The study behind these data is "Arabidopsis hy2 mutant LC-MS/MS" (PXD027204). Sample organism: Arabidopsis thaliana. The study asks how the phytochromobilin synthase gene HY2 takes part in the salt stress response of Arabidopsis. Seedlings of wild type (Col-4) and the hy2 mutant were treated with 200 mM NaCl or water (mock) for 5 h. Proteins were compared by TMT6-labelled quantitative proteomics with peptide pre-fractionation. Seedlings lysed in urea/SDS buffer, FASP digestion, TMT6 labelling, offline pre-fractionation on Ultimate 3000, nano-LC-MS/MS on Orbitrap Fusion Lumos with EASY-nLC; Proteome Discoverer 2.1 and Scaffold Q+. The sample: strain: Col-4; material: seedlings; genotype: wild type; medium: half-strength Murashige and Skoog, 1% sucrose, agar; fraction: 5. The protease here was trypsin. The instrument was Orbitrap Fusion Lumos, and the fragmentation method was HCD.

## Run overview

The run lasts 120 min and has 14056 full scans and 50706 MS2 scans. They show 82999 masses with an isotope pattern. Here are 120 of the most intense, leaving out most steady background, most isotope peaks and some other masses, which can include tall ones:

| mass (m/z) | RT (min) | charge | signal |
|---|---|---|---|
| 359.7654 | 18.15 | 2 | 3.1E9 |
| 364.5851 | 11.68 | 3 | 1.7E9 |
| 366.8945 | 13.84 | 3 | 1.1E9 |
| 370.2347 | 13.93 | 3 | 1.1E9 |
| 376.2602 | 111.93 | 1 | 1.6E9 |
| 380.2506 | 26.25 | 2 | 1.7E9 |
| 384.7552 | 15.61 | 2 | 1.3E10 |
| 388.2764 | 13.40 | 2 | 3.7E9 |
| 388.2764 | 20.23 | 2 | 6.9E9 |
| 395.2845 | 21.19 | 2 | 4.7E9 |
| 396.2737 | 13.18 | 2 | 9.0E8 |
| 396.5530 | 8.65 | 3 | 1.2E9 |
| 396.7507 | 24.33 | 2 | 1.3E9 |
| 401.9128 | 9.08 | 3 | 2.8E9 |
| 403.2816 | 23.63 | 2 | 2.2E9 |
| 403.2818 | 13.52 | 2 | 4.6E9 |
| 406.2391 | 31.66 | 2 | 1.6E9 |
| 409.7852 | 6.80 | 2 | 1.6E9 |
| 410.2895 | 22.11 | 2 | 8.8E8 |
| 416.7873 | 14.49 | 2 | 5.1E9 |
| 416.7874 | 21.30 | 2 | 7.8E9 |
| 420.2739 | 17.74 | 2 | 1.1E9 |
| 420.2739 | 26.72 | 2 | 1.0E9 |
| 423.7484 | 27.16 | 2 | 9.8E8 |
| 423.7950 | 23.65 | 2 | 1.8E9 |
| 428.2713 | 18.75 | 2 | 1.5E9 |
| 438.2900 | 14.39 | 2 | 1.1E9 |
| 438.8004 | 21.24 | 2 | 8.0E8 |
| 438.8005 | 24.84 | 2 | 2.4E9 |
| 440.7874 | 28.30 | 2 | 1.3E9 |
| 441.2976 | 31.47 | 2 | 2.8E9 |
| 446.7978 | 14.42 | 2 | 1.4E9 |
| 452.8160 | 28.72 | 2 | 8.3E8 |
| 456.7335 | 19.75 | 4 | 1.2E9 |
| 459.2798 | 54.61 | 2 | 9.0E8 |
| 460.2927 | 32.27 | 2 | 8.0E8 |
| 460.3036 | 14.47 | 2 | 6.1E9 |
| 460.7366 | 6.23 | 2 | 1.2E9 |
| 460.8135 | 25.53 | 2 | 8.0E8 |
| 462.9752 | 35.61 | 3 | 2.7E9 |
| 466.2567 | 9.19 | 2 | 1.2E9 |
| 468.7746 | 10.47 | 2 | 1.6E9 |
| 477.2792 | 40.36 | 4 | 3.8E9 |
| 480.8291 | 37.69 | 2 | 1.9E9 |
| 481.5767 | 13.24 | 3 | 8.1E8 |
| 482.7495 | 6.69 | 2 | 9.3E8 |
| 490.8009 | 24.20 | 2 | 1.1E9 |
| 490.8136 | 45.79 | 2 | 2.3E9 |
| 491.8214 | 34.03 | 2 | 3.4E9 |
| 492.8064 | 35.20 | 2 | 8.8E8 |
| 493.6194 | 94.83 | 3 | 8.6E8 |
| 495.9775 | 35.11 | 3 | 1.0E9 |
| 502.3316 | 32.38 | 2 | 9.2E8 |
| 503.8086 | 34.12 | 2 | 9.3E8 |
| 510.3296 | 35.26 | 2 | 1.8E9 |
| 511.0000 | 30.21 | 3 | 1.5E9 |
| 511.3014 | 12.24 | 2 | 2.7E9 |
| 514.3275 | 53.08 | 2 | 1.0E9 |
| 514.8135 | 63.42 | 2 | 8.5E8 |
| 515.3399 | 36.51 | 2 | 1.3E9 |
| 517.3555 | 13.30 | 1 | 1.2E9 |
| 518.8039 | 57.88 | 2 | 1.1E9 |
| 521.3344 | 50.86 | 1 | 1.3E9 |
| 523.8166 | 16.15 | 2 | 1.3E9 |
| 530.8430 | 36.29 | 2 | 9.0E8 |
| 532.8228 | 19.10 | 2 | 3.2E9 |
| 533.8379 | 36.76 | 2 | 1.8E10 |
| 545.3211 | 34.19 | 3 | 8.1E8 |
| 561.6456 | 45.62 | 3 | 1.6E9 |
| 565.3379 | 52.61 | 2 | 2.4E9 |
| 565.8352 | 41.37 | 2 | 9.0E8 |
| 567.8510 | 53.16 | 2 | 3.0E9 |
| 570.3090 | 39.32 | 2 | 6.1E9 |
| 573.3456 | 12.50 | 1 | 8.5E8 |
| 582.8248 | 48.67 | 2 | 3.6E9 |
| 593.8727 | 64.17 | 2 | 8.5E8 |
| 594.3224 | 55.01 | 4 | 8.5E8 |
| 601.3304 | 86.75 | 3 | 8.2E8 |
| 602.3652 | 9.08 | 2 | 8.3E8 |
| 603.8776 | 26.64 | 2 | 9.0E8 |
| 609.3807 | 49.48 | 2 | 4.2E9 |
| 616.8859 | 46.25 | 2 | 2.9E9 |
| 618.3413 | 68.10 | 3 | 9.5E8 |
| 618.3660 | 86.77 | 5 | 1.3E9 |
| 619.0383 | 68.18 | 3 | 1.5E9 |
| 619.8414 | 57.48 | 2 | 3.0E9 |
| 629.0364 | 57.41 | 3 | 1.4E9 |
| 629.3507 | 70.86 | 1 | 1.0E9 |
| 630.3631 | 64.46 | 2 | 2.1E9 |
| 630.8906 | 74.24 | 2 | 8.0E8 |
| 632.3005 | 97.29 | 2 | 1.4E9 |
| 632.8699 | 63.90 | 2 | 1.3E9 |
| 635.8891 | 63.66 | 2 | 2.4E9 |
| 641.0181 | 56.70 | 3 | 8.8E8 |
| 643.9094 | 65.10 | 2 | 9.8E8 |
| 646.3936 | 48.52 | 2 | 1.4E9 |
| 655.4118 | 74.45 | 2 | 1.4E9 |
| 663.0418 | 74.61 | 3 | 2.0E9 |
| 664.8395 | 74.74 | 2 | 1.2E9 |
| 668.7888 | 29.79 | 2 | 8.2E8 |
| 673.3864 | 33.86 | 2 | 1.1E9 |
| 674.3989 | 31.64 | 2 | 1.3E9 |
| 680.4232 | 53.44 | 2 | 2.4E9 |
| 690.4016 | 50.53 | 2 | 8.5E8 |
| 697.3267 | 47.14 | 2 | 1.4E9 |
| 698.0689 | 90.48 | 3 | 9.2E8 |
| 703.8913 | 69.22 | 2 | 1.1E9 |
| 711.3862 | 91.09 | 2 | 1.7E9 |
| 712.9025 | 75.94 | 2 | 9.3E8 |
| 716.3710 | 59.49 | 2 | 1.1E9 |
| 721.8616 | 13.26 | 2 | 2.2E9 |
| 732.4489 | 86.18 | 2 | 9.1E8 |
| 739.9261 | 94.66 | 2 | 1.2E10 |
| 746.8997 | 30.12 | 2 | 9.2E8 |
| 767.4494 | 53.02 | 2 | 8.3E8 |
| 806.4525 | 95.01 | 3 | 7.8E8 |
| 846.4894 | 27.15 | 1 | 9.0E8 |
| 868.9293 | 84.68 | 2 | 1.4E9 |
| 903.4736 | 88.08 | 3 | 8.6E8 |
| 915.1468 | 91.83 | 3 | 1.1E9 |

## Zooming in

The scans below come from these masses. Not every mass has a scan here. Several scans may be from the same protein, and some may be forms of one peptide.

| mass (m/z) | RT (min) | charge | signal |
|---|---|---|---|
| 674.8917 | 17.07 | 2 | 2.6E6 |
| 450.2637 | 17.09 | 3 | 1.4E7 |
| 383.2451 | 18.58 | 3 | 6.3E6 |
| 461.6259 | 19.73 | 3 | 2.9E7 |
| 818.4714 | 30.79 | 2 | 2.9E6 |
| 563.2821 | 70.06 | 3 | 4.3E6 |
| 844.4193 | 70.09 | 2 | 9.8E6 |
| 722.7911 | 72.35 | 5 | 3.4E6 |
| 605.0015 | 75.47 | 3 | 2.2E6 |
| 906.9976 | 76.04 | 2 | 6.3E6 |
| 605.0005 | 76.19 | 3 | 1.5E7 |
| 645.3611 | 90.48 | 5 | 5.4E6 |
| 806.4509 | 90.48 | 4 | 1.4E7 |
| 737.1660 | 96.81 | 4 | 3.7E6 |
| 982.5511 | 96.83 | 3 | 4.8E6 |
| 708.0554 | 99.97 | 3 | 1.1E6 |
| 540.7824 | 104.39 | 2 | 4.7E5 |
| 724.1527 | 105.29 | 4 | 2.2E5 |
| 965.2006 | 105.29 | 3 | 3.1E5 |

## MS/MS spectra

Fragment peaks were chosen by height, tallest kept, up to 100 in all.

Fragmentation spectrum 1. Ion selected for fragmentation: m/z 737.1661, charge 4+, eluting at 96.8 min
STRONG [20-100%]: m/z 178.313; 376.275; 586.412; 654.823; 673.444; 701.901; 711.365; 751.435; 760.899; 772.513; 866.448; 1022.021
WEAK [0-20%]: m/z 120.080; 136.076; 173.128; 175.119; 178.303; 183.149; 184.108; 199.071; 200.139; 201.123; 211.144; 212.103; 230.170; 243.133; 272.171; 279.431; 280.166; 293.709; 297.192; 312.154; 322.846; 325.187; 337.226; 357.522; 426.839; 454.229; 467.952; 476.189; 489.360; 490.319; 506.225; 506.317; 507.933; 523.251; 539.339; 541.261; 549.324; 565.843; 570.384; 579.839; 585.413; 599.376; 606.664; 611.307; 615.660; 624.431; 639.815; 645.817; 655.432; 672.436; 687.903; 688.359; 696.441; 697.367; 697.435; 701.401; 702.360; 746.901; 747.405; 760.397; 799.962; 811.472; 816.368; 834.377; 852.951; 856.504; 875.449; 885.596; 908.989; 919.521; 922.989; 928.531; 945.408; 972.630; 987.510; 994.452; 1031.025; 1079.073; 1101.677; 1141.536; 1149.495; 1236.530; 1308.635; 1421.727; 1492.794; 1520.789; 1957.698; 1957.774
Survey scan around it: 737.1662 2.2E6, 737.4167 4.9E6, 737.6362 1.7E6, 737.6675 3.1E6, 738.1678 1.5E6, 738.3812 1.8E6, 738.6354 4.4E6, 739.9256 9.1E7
Shortlist:
1) (+229.16)-FRGESTQGESIVPNIESIVSPIK(+229.16), probability 99%
Protein: TolB protein-like protein (At4g01870, A0A1P8B8B4)
Explained peaks: 120.080: F immonium, 173.128: int SI-CO, 183.149: int PI-CO, 184.108: int PN-CO, 201.123: int SI, 211.144: int PI, 212.103: int PN, 230.170: whole tag, 243.133: int IE, 293.709: y3++, 325.187: int PNI, 337.226: y4++, 376.275: y1, 454.229: int PNIE, 489.360: y2, 541.261: int PNIES, 586.412: y3, 611.307: b9++, 645.817: b10-H2O++, 654.823: b10++, 655.432: y4-H2O, 673.444: y4, 702.360: b11-H2O++, 711.365: b11++, 760.899: b12++, 772.513: y5, 866.448: b14++, 885.596: y6, 922.989: b15++, 972.630: y7, 987.510: b16++, 1022.021: b17-H2O++, 1031.025: b17++, 1101.677: y8, 1308.635: b10, 1421.727: b11, 1492.794: a12, 1520.789: b12

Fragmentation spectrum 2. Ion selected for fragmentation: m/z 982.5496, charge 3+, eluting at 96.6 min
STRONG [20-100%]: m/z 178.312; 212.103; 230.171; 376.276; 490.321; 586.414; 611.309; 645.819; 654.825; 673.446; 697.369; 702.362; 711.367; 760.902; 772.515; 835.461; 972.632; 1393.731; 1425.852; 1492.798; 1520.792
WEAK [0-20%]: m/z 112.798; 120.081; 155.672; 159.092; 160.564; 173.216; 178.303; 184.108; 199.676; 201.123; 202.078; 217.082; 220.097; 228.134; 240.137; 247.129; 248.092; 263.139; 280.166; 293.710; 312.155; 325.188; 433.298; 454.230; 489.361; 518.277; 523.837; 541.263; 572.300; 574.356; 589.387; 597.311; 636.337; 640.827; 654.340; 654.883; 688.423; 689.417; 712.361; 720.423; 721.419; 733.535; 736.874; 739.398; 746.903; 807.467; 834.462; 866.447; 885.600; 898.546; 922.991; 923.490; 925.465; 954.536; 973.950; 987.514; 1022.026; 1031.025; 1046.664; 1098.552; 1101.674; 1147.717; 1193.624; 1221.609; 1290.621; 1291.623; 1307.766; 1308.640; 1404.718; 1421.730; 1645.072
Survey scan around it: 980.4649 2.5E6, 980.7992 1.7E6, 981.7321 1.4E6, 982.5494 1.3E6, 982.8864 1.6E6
Same neutral mass as scan 1, at another charge and at about the same time. Shared peaks include that scan's y2, y3, y3++, y4, y5, y6, y7 and y8.
Shortlist:
1) (+229.16)-FRGESTQGESIVPNIESIVSPIK(+229.16), probability 99%
Protein: TolB protein-like protein (At4g01870, A0A1P8B8B4)
Explained peaks: 120.081: F immonium, 184.108: int PN-CO, 201.123: int SI, 212.103: int PN, 217.082: int ES, 228.134: int NI, 230.171: whole tag, 293.710: y3++, 325.188: int PNI, 376.276: y1, 454.230: int PNIE, 489.361: y2, 518.277: b7++, 541.263: int PNIES, 586.414: y3, 611.309: b9++, 645.819: b10-H2O++, 654.825: b10++, 673.446: y4, 702.362: b11-H2O++, 711.367: b11++, 760.902: b12++, 772.515: y5, 866.447: b14++, 885.600: y6, 922.991: b15++, 923.490: b15++ 13C, 972.632: y7, 987.514: b16++, 1022.026: b17-H2O++, 1031.025: b17++, 1101.674: y8, 1221.609: b9, 1290.621: b10-H2O, 1291.623: b10-NH3, 1308.640: b10, 1393.731: a11, 1421.730: b11, 1425.852: y11, 1492.798: a12, 1520.792: b12

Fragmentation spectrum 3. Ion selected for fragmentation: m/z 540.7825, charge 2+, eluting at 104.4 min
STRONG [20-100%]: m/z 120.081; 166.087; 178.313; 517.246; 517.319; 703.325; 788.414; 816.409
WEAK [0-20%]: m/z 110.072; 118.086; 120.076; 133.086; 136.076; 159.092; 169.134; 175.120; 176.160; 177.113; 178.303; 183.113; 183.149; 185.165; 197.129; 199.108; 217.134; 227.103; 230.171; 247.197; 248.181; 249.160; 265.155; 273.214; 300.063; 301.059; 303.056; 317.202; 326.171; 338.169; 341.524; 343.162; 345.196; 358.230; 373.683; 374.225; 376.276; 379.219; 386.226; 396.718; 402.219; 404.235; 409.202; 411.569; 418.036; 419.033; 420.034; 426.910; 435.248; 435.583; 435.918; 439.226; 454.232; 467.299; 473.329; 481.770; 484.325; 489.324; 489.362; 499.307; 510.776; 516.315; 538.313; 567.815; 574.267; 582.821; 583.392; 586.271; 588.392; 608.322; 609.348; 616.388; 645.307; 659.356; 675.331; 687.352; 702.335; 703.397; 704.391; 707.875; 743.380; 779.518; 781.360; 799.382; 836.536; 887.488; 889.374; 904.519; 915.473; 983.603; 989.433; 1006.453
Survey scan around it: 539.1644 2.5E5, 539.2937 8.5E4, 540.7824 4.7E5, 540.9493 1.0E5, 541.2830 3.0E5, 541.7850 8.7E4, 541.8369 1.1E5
Shortlist:
1) (+229.16)-DGDWLVF, probability 95%
Protein: TolB protein-like protein (At4g01870, A0A1P8B8B4)
Explained peaks: 120.081: F immonium, 159.092: W immonium, 166.087: y1, 230.171: whole tag, 265.155: y2, 317.202: a1, 345.196: b1, 374.225: a2, 402.219: b2, 517.246: b3, 675.331: a4, 703.325: b4, 788.414: a5, 816.409: b5, 887.488: a6, 915.473: b6

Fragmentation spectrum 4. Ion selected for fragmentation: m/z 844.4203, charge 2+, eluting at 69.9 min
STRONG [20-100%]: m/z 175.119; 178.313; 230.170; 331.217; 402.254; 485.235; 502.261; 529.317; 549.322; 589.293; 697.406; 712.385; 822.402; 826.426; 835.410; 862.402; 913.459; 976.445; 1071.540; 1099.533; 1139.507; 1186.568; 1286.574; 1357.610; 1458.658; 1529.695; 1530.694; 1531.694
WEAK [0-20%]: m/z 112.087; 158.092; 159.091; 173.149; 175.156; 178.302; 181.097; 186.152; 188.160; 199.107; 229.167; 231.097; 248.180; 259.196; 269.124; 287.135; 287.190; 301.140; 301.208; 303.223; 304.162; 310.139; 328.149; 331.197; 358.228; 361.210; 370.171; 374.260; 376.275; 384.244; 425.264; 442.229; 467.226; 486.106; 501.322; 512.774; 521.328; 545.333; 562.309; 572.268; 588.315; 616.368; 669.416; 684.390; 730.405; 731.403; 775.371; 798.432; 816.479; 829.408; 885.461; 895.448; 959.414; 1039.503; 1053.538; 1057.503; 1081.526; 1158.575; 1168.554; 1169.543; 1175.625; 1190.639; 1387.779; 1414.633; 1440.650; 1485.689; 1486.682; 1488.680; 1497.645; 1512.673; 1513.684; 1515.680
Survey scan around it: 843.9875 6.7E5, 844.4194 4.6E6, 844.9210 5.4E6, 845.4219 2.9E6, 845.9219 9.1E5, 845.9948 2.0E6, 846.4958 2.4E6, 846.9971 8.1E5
Shortlist:
1) (+229.16)-TAFYNSWSPTER, probability 99%
Protein: TolB protein-like protein (At4g01870, A0A1P8B8B4)
Explained peaks: 112.087: R-NH3 immonium, 158.092: y1-NH3, 159.091: W immonium, 175.119: y1, 181.097: int PT-H2O, 199.107: int PT, 230.170: whole tag, 231.097: int TE, 287.135: y2-NH3, 303.223: a1, 304.162: y2, 310.139: int PTE-H2O, 328.149: int PTE, 331.217: b1, 374.260: a2, 384.244: b2-H2O, 402.254: b2, 485.235: y4-NH3, 502.261: y4, 521.328: a3, 549.322: b3, 572.268: y5-NH3, 589.293: y5, 684.390: a4, 712.385: b4, 775.371: y6, 798.432: a5, 826.426: b5, 835.410: precursor-H2O++, 862.402: y7, 885.461: a6, 895.448: b6-H2O, 913.459: b6, 959.414: y8-NH3, 976.445: y8, 1071.540: a7, 1081.526: b7-H2O, 1099.533: b7, 1139.507: y9, 1158.575: a8, 1168.554: b8-H2O, 1169.543: b8-NH3, 1186.568: b8, 1286.574: y10, 1357.610: y11

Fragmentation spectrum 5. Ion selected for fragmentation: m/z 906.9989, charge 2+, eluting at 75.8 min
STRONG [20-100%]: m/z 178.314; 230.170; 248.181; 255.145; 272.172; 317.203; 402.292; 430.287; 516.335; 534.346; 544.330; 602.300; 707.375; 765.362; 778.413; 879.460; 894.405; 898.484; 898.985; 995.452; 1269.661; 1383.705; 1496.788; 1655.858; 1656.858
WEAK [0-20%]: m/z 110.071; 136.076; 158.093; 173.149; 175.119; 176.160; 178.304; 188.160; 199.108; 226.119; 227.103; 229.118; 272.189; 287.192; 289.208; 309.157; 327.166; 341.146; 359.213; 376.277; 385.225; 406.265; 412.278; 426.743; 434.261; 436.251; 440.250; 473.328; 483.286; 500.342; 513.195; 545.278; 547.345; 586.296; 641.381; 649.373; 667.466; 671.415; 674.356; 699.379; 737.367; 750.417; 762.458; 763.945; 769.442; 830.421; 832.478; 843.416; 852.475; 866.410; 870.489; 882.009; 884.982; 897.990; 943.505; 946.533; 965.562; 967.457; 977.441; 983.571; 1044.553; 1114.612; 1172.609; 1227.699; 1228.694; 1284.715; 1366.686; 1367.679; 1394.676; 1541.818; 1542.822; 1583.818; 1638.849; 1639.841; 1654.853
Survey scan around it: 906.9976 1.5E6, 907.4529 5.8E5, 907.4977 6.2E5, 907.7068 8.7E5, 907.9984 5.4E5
Shortlist:
1) (+229.16)-SINPQTIMLGQEPR, probability 99%
Protein: 26S proteasome non-ATPase regulatory subunit 14 homolog (RPN11, Q9LT08)
Explained peaks: 158.093: y1-NH3, 175.119: y1, 199.108: int EP-CO, 226.119: int PQ, 227.103: int EP, 230.170: whole tag, 255.145: y2-NH3, 272.172: y2, 289.208: a1, 309.157: int PQT-H2O, 317.203: b1, 327.166: int PQT, 402.292: a2, 412.278: b2-H2O, 430.287: b2, 440.250: int PQTI, 516.335: a3, 544.330: b3, 586.296: y5, 641.381: b4, 699.379: y6, 769.442: b5, 830.421: y7, 852.475: b6-H2O, 870.489: b6, 897.990: precursor-H2O++, 898.484: precursor-NH3++, 898.985: precursor-NH3++ 13C, 943.505: y8, 965.562: b7-H2O, 983.571: b7, 1044.553: y9, 1114.612: b8, 1172.609: y10, 1227.699: b9, 1228.694: b9 13C, 1269.661: y11, 1284.715: b10, 1366.686: y12-NH3, 1367.679: y12-NH3 13C, 1383.705: y12, 1496.788: y13, 1541.818: b12, 1542.822: b12 13C

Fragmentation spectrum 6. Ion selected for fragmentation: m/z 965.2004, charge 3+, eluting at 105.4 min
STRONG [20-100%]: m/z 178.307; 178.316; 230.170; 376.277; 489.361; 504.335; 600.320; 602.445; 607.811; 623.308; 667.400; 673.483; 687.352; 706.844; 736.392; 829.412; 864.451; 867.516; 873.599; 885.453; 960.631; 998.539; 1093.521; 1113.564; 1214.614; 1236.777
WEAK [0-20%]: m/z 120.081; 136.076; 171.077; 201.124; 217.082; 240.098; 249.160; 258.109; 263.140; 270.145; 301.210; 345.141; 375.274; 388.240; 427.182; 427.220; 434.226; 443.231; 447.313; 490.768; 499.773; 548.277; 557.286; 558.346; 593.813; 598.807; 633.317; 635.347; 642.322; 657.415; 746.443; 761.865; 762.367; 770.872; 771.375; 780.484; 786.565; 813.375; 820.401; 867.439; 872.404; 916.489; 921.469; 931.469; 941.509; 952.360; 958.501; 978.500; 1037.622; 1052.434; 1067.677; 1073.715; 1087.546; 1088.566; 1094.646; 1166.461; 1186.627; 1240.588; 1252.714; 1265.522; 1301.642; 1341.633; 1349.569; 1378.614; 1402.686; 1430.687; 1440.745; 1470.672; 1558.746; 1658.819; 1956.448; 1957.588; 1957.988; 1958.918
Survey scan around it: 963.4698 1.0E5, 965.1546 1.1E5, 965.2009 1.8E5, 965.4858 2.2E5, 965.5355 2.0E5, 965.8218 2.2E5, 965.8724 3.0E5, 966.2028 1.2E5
Shortlist:
1) (+229.16)-ASPDSPTLDTSEQVYISSLALLK(+229.16), probability 99%
Protein: 26S proteasome non-ATPase regulatory subunit 14 homolog (RPN11, Q9LT08)
Explained peaks: 136.076: Y immonium, 230.170: whole tag, 301.210: b1, 345.141: int SEQ, 376.277: y1, 388.240: b2, 427.220: int PTLD, 489.361: y2, 600.320: b4, 602.445: y3, 673.483: y4, 687.352: b5, 786.565: y5, 867.439: b7-H2O, 873.599: y6, 885.453: b7, 960.631: y7, 998.539: b8, 1073.715: y8, 1113.564: b9, 1214.614: b10, 1236.777: y9, 1301.642: b11, 1402.686: a12, 1430.687: b12, 1558.746: b13

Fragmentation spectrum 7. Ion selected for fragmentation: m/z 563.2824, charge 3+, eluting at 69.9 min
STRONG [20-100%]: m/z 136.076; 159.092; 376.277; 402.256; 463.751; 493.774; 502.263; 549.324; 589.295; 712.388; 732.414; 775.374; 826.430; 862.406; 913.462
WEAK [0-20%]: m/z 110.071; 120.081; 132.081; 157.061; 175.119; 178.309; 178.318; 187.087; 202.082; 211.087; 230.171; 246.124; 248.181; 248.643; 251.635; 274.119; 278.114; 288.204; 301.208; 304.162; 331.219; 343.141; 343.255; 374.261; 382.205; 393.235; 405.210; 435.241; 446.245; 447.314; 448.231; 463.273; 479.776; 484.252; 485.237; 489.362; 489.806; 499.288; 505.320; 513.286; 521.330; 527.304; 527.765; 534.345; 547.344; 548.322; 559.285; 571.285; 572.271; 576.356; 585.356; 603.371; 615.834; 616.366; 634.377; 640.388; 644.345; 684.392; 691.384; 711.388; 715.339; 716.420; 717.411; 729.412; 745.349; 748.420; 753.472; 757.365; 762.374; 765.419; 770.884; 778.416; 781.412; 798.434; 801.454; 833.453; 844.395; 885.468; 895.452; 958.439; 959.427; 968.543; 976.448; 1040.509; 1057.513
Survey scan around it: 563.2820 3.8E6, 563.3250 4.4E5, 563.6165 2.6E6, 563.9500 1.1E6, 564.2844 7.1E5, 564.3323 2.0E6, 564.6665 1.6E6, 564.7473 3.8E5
The same neutral mass as scan 4, at another charge and at about the same time. Recurring here: scan 4's b6, y1, y2, y4, y5, y6, y7 and y8.
Shortlist:
1) (+229.16)-TAFYNSWSPTER, probability 99%
Protein: TolB protein-like protein (At4g01870, A0A1P8B8B4)
Explained peaks: 120.081: F immonium, 136.076: Y immonium, 159.092: W immonium, 175.119: y1, 202.082: int NS, 230.171: whole tag, 246.124: int SW-CO, 251.635: y4++, 274.119: int SW, 278.114: int YN, 304.162: y2, 331.219: b1, 374.261: a2, 402.256: b2, 405.210: y3, 484.252: y4-H2O, 485.237: y4-NH3, 502.263: y4, 521.330: a3, 549.324: b3, 571.285: y5-H2O, 572.271: y5-NH3, 589.295: y5, 684.392: a4, 712.388: b4, 757.365: y6-H2O, 775.374: y6, 798.434: a5, 826.430: b5, 844.395: y7-H2O, 862.406: y7, 885.468: a6, 895.452: b6-H2O, 913.462: b6, 958.439: y8-H2O, 959.427: y8-NH3, 976.448: y8

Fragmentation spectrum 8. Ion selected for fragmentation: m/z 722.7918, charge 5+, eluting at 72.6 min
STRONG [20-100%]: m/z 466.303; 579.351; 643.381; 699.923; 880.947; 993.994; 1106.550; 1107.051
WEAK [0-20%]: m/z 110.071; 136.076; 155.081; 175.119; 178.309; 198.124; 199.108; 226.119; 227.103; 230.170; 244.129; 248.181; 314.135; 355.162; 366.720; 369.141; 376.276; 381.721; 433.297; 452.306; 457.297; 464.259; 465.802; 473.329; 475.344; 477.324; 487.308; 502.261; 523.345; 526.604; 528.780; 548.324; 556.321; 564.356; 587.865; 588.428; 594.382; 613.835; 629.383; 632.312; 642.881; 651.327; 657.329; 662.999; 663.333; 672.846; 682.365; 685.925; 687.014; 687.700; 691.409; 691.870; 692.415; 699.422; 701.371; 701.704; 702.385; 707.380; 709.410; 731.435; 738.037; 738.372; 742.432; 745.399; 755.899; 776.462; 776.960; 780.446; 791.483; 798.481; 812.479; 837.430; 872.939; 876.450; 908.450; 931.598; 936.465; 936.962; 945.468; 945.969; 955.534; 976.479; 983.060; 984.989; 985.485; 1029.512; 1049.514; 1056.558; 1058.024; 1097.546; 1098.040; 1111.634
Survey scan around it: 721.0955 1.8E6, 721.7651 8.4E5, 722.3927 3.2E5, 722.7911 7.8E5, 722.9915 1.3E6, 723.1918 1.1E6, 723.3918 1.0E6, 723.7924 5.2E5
Shortlist:
1) (+229.16)-SGISK(+229.16)PEQIPGAPESYFHDRPIITQNNR, probability 99%
Protein: TolB protein-like protein (At4g01870, A0A1P8B8B4)
Explained peaks: 110.071: H immonium, 136.076: Y immonium, 155.081: int PG, 175.119: y1, 199.108: int PE-CO, 226.119: int PGA, 227.103: int PE, 230.170: whole tag, 314.135: int PES, 355.162: int PEQ, 457.297: b5-H2O++, 466.303: b5++, 487.308: b3, 556.321: y9++, 579.351: b7++, 613.835: y10++, 632.312: y5, 643.381: b8++, 662.999: y16+++, 663.333: y16+++ 13C, 682.365: y11++, 691.409: b9-NH3++, 699.923: b9++, 738.037: y19+++, 738.372: y19+++ 13C, 745.399: y6, 755.899: y12++, 776.960: b11++, 812.479: b12++, 837.430: y13++, 880.947: y14++, 931.598: b5, 936.465: y15-H2O++, 936.962: y15-NH3++, 945.468: y15++, 945.969: y15++ 13C, 955.534: y8, 984.989: y16-H2O++, 985.485: y16-NH3++, 993.994: y16++, 1029.512: y17++, 1049.514: y18-NH3++, 1058.024: y18++, 1097.546: y19-H2O++, 1098.040: y19-NH3++, 1106.550: y19++, 1107.051: y19++ 13C, 1111.634: y9

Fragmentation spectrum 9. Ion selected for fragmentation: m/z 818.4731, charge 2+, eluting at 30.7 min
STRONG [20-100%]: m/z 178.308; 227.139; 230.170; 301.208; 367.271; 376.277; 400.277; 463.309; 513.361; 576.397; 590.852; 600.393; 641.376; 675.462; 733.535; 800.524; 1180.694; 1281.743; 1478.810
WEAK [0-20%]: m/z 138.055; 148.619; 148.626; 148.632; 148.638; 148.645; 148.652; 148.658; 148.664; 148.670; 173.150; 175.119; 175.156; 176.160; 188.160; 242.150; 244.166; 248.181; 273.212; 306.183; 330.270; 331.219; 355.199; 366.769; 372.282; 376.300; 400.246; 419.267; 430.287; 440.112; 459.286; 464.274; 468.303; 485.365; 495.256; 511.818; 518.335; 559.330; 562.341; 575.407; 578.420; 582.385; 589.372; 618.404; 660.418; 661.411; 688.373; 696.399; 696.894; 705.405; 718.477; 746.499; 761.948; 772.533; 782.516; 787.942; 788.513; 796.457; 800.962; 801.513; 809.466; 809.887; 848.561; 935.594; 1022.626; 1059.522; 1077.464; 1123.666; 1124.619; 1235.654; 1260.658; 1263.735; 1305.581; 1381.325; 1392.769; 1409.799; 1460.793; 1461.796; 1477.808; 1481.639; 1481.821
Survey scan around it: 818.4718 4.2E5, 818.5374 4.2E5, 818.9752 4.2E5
Shortlist: unknown

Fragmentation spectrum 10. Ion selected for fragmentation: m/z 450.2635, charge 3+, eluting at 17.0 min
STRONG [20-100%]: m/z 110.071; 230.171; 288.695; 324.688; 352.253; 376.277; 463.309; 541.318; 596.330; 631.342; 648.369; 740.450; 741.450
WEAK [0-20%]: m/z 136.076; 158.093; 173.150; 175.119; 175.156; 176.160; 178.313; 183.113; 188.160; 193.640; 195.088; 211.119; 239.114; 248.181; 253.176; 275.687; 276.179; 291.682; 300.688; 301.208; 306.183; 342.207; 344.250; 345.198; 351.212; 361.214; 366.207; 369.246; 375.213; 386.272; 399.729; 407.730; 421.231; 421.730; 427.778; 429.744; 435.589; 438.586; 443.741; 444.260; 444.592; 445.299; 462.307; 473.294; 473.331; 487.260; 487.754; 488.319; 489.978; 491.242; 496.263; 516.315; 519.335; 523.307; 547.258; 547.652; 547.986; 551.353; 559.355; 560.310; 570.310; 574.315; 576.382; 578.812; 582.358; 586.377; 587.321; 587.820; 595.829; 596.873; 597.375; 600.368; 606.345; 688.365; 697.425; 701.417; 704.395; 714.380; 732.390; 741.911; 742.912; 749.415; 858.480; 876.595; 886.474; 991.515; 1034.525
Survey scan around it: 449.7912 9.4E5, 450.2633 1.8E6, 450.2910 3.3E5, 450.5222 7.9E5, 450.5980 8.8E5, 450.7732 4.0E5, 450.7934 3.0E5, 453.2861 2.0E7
Shortlist:
1) (+229.16)-RFDTHSK(+229.16), probability 98%
Protein: 26S proteasome non-ATPase regulatory subunit 14 homolog (RPN11, Q9LT08)
Explained peaks: 110.071: H immonium, 193.640: b1++, 211.119: int TH-CO, 230.171: whole tag, 239.114: int TH, 291.682: y3-H2O++, 300.688: y3++, 324.688: b3++, 342.207: y4-H2O++, 351.212: y4++, 366.207: b4-H2O++, 375.213: b4++, 376.277: y1, 386.272: b1, 443.741: b5++, 444.260: precursor-H2O+++, 444.592: precursor-NH3+++, 445.299: y2-H2O, 463.309: y2, 487.260: b6++, 516.315: b2-NH3, 582.358: y3-H2O, 600.368: y3, 631.342: b3-NH3, 648.369: b3, 701.417: y4, 732.390: b4-NH3, 749.415: b4, 858.480: a5, 886.474: b5

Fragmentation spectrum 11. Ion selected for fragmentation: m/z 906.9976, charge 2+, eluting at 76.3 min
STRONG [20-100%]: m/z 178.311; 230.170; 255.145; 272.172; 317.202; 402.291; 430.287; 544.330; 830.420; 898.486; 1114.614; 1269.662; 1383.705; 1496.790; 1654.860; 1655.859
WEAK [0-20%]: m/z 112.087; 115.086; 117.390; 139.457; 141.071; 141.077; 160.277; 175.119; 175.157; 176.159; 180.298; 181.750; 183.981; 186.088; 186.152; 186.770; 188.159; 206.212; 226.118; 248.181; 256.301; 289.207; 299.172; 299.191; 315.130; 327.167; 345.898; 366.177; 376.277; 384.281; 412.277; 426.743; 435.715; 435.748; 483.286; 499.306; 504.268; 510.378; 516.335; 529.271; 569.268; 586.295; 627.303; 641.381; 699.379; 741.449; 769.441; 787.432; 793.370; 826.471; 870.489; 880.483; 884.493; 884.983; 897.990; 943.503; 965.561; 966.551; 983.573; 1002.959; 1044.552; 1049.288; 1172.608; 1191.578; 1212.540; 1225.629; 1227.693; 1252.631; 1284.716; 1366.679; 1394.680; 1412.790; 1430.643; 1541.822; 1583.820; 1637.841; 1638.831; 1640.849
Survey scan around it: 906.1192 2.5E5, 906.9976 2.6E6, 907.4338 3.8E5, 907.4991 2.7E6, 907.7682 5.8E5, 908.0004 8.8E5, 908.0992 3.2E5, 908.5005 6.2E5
The same precursor as scan 5. Shared peaks include that scan's y6, y7, y8, y9, y10, y11, y12 and y13.
Shortlist:
1) (+229.16)-SINPQTIMLGQEPR, probability 99%
Protein: 26S proteasome non-ATPase regulatory subunit 14 homolog (RPN11, Q9LT08)
Explained peaks: 112.087: R-NH3 immonium, 175.119: y1, 186.088: int GQ, 226.118: int PQ, 230.170: whole tag, 255.145: y2-NH3, 272.172: y2, 289.207: a1, 299.172: int LGQ, 315.130: int GQE, 317.202: b1, 327.167: int PQT, 402.291: a2, 412.277: b2-H2O, 430.287: b2, 516.335: a3, 529.271: y4, 544.330: b3, 569.268: y5-NH3, 586.295: y5, 641.381: b4, 699.379: y6, 741.449: a5, 769.441: b5, 830.420: y7, 870.489: b6, 897.990: precursor-H2O++, 898.486: precursor-NH3++, 943.503: y8, 965.561: b7-H2O, 966.551: b7-NH3, 983.573: b7, 1044.552: y9, 1114.614: b8, 1172.608: y10, 1227.693: b9, 1252.631: y11-NH3, 1269.662: y11, 1284.716: b10, 1366.679: y12-NH3, 1383.705: y12, 1412.790: b11, 1496.790: y13, 1541.822: b12

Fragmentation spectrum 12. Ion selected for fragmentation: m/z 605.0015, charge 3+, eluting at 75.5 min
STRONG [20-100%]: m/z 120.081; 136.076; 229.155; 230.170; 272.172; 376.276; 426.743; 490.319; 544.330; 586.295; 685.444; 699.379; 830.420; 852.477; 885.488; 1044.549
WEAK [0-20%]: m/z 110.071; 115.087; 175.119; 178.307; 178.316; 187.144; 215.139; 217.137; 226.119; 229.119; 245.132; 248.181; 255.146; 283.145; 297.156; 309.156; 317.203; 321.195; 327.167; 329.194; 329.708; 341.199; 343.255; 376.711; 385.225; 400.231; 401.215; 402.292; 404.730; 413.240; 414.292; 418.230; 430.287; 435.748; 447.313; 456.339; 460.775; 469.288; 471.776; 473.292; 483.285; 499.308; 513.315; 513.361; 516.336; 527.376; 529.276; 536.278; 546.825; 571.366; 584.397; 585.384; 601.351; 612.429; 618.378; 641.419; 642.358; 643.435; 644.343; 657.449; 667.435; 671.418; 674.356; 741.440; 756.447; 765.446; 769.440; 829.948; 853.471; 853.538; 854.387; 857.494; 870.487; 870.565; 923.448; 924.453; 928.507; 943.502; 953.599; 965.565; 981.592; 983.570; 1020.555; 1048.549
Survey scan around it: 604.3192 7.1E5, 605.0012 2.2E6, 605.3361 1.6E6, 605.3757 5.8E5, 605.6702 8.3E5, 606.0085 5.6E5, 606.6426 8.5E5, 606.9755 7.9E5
Same neutral mass as scan 5, in a different charge state and at about the same time. The peaks in common include that scan's b7, y1, y2, y5, y6, y7, y8 and y9.
Shortlist:
1) (+229.16)-SINPQTIMLGQEPR, probability 99%
Protein: 26S proteasome non-ATPase regulatory subunit 14 homolog (RPN11, Q9LT08)
Explained peaks: 175.119: y1, 230.170: whole tag, 255.146: y2-NH3, 272.172: y2, 309.156: int PQT-H2O, 317.203: b1, 327.167: int PQT, 401.215: y3, 402.292: a2, 430.287: b2, 516.336: a3, 529.276: y4, 544.330: b3, 586.295: y5, 699.379: y6, 769.440: b5, 830.420: y7, 852.477: b6-H2O, 853.471: b6-NH3, 870.487: b6, 943.502: y8, 965.565: b7-H2O, 983.570: b7, 1044.549: y9
Likely co-fragmented peptide: (+229.16)-SM(+15.99)APYGAFVEIAPGR/3 at m/z 604.32, with 329.194: y3, 400.231: y4, 513.315: y5, 642.358: y6, 923.448: b7

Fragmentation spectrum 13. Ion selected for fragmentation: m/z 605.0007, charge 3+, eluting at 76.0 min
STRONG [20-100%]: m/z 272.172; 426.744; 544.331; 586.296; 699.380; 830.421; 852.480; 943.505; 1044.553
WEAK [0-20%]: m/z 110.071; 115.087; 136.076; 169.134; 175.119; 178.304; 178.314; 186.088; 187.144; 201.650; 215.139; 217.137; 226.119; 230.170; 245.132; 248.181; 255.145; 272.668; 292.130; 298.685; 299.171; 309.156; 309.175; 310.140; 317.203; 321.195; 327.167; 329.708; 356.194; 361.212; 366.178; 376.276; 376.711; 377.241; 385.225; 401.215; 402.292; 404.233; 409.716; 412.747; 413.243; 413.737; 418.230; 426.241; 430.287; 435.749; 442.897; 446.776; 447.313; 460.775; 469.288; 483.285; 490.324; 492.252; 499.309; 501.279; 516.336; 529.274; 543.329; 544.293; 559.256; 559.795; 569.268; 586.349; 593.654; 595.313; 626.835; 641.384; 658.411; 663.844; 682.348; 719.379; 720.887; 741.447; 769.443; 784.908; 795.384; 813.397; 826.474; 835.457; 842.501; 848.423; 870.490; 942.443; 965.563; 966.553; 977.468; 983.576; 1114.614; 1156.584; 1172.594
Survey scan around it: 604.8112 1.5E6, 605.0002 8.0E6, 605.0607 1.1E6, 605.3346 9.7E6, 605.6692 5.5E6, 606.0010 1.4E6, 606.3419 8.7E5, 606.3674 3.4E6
Same neutral mass as scan 11, at another charge and at about the same time. Shared peaks include that scan's y1, y2, y4, y5, y6, y7, y8 and y9.
Shortlist:
1) (+229.16)-SINPQTIMLGQEPR, probability 99%
Protein: 26S proteasome non-ATPase regulatory subunit 14 homolog (RPN11, Q9LT08)
Explained peaks: 175.119: y1, 186.088: int GQ, 187.144: int TI-CO, 215.139: int TI, 217.137: int IM-CO, 226.119: int PQ, 230.170: whole tag, 245.132: int IM, 255.145: y2-NH3, 272.172: y2, 299.171: int LGQ, 309.156: int PQT-H2O, 317.203: b1, 327.167: int PQT, 401.215: y3, 402.292: a2, 430.287: b2, 516.336: a3, 529.274: y4, 544.331: b3, 569.268: y5-NH3, 586.296: y5, 641.384: b4, 682.348: y6-NH3, 699.380: y6, 741.447: a5, 769.443: b5, 813.397: y7-NH3, 830.421: y7, 842.501: a6, 852.480: b6-H2O, 870.490: b6, 943.505: y8, 965.563: b7-H2O, 966.553: b7-NH3, 983.576: b7, 1044.553: y9, 1114.614: b8

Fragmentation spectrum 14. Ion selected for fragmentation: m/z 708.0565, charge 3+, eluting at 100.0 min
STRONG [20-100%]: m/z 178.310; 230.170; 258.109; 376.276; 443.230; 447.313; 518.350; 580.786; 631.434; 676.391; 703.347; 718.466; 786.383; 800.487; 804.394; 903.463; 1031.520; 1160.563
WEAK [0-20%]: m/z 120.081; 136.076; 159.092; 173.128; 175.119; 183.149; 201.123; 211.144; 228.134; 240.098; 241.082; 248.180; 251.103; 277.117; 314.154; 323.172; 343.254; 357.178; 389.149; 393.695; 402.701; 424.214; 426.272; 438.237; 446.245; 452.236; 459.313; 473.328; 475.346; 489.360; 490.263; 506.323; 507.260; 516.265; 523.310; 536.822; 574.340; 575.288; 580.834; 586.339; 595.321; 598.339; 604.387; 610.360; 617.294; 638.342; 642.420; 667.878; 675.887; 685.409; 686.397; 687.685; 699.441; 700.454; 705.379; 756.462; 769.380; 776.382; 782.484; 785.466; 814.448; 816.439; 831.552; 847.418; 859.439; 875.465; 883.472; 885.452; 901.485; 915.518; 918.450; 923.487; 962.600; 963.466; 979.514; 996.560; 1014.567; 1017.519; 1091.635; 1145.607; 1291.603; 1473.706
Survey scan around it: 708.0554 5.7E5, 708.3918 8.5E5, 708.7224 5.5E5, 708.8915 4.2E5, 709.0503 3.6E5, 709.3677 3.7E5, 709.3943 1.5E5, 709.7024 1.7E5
Shortlist:
1) (+229.16)-TN(+0.98)EQTVQEMLSLAAK(+229.16), probability 98%
Protein: 26S proteasome non-ATPase regulatory subunit 14 homolog (RPN11, Q9LT08)
Explained peaks: 173.128: int TV-CO, 201.123: int TV, 228.134: int VQ, 230.170: whole tag, 240.098: int EQ-H2O, 258.109: int EQ, 357.178: int VQE, 376.276: y1, 389.149: int QEM, 446.245: b2, 447.313: y2, 518.350: y3, 575.288: b3, 631.434: y4, 700.454: y5-H2O, 703.347: b4, 718.466: y5, 786.383: b5-H2O, 804.394: b5, 831.552: y6, 875.465: a6, 885.452: b6-H2O, 903.463: b6, 962.600: y7, 1031.520: b7, 1091.635: y8, 1160.563: b8, 1291.603: b9, 1473.706: b11-H2O

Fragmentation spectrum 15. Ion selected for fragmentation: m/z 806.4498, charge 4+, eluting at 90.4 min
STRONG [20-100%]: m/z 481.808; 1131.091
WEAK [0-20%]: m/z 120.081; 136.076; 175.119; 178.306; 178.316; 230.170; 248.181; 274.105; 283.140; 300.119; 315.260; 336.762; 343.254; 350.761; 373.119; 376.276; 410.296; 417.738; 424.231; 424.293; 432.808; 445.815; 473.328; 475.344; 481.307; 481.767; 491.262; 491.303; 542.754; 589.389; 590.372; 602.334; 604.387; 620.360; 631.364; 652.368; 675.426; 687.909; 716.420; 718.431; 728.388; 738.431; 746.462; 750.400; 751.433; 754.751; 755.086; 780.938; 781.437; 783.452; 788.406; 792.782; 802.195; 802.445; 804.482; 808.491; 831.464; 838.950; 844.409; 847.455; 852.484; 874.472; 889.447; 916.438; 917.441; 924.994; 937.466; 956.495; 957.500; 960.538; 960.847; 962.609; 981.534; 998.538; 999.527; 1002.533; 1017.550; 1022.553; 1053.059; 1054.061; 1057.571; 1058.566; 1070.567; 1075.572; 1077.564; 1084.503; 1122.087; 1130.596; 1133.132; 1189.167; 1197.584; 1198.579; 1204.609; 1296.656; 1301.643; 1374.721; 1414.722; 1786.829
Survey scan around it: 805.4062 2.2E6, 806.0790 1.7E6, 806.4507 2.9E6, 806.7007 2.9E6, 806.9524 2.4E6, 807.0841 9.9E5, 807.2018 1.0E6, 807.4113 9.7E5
Shortlist:
1) (+229.16)-IK(+229.16)FDPSDLTADK(+229.16)EDLPC(+57.02)DVK(+229.16), probability 99%
Protein: TolB protein-like protein (At4g01870, A0A1P8B8B4)
Explained peaks: 120.081: F immonium, 230.170: whole tag, 300.119: int DPS, 315.260: a1, 343.254: b1, 350.761: b2++, 373.119: int PC(+57.02)D, 376.276: y1, 424.231: y5++, 424.293: b3++, 475.344: y2, 481.808: b4++, 590.372: y3, 602.334: int DK(+229.16)E, 620.360: int K(+229.16)FD, 631.364: b7++, 687.909: b8++, 738.431: b9++, 750.400: y4, 755.086: b14+++, 781.437: y9++, 792.782: b15+++, 802.195: precursor-NH3++++, 802.445: precursor-NH3++++ 13C, 831.464: b11++, 838.950: y10++, 847.455: y5, 874.472: y11++, 924.994: y12++, 960.538: y6, 960.847: y19+++, 962.609: b4, 981.534: y13++, 1075.572: y7, 1122.087: y16-H2O++, 1131.091: y16++, 1204.609: y8, 1374.721: b18++
Likely co-fragmented peptide: (+229.16)-LMEYGNM(+15.99)LVM(+15.99)EQENVK(+229.16)/3 at m/z 806.74, with 589.389: y3, 718.431: y4, 937.466: b6, 1084.503: b7, 1197.584: b8, 1296.656: b9

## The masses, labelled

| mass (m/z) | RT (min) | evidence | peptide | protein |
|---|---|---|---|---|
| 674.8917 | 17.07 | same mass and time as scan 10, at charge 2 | (+229.16)-RFDTHSK(+229.16) | RPN11 |
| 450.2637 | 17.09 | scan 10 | (+229.16)-RFDTHSK(+229.16) | RPN11 |
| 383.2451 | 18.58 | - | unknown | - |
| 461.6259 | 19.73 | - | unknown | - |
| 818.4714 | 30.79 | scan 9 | unknown | - |
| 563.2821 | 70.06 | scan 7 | (+229.16)-TAFYNSWSPTER | TolB protein-like protein (A0A1P8B8B4) |
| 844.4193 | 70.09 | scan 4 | (+229.16)-TAFYNSWSPTER | TolB protein-like protein (A0A1P8B8B4) |
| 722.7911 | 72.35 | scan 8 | (+229.16)-SGISK(+229.16)PEQIPGAPESYFHDRPIITQNNR | TolB protein-like protein (A0A1P8B8B4) |
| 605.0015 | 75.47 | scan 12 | (+229.16)-SINPQTIMLGQEPR | RPN11 |
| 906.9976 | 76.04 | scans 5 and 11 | (+229.16)-SINPQTIMLGQEPR | RPN11 |
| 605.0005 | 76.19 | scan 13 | (+229.16)-SINPQTIMLGQEPR | RPN11 |
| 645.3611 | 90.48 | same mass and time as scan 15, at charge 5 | (+229.16)-IK(+229.16)FDPSDLTADK(+229.16)EDLPC(+57.02)DVK(+229.16) | TolB protein-like protein (A0A1P8B8B4) |
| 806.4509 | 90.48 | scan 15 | (+229.16)-IK(+229.16)FDPSDLTADK(+229.16)EDLPC(+57.02)DVK(+229.16) | TolB protein-like protein (A0A1P8B8B4) |
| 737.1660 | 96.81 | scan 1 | (+229.16)-FRGESTQGESIVPNIESIVSPIK(+229.16) | TolB protein-like protein (A0A1P8B8B4) |
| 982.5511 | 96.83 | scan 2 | (+229.16)-FRGESTQGESIVPNIESIVSPIK(+229.16) | TolB protein-like protein (A0A1P8B8B4) |
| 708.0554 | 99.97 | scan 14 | (+229.16)-TN(+0.98)EQTVQEMLSLAAK(+229.16) | RPN11 |
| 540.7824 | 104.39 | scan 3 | (+229.16)-DGDWLVF | TolB protein-like protein (A0A1P8B8B4) |
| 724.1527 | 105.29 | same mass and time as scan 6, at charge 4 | (+229.16)-ASPDSPTLDTSEQVYISSLALLK(+229.16) | RPN11 |
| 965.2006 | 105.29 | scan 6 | (+229.16)-ASPDSPTLDTSEQVYISSLALLK(+229.16) | RPN11 |

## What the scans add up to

- Scans 1, 2, 3, 4, 7, 8 and 15: 5 peptides of TolB protein-like protein (At4g01870, A0A1P8B8B4). These scans cover residues 121-148, 360-382, 433-444, 467-486 and 611-617 of its 701 residues.
- Scans 5, 6, 10, 11, 12, 13 and 14: 4 peptides of 26S proteasome non-ATPase regulatory subunit 14 homolog (RPN11, Q9LT08). These scans cover residues 17-39, 161-174 and 232-253 of its 308 residues.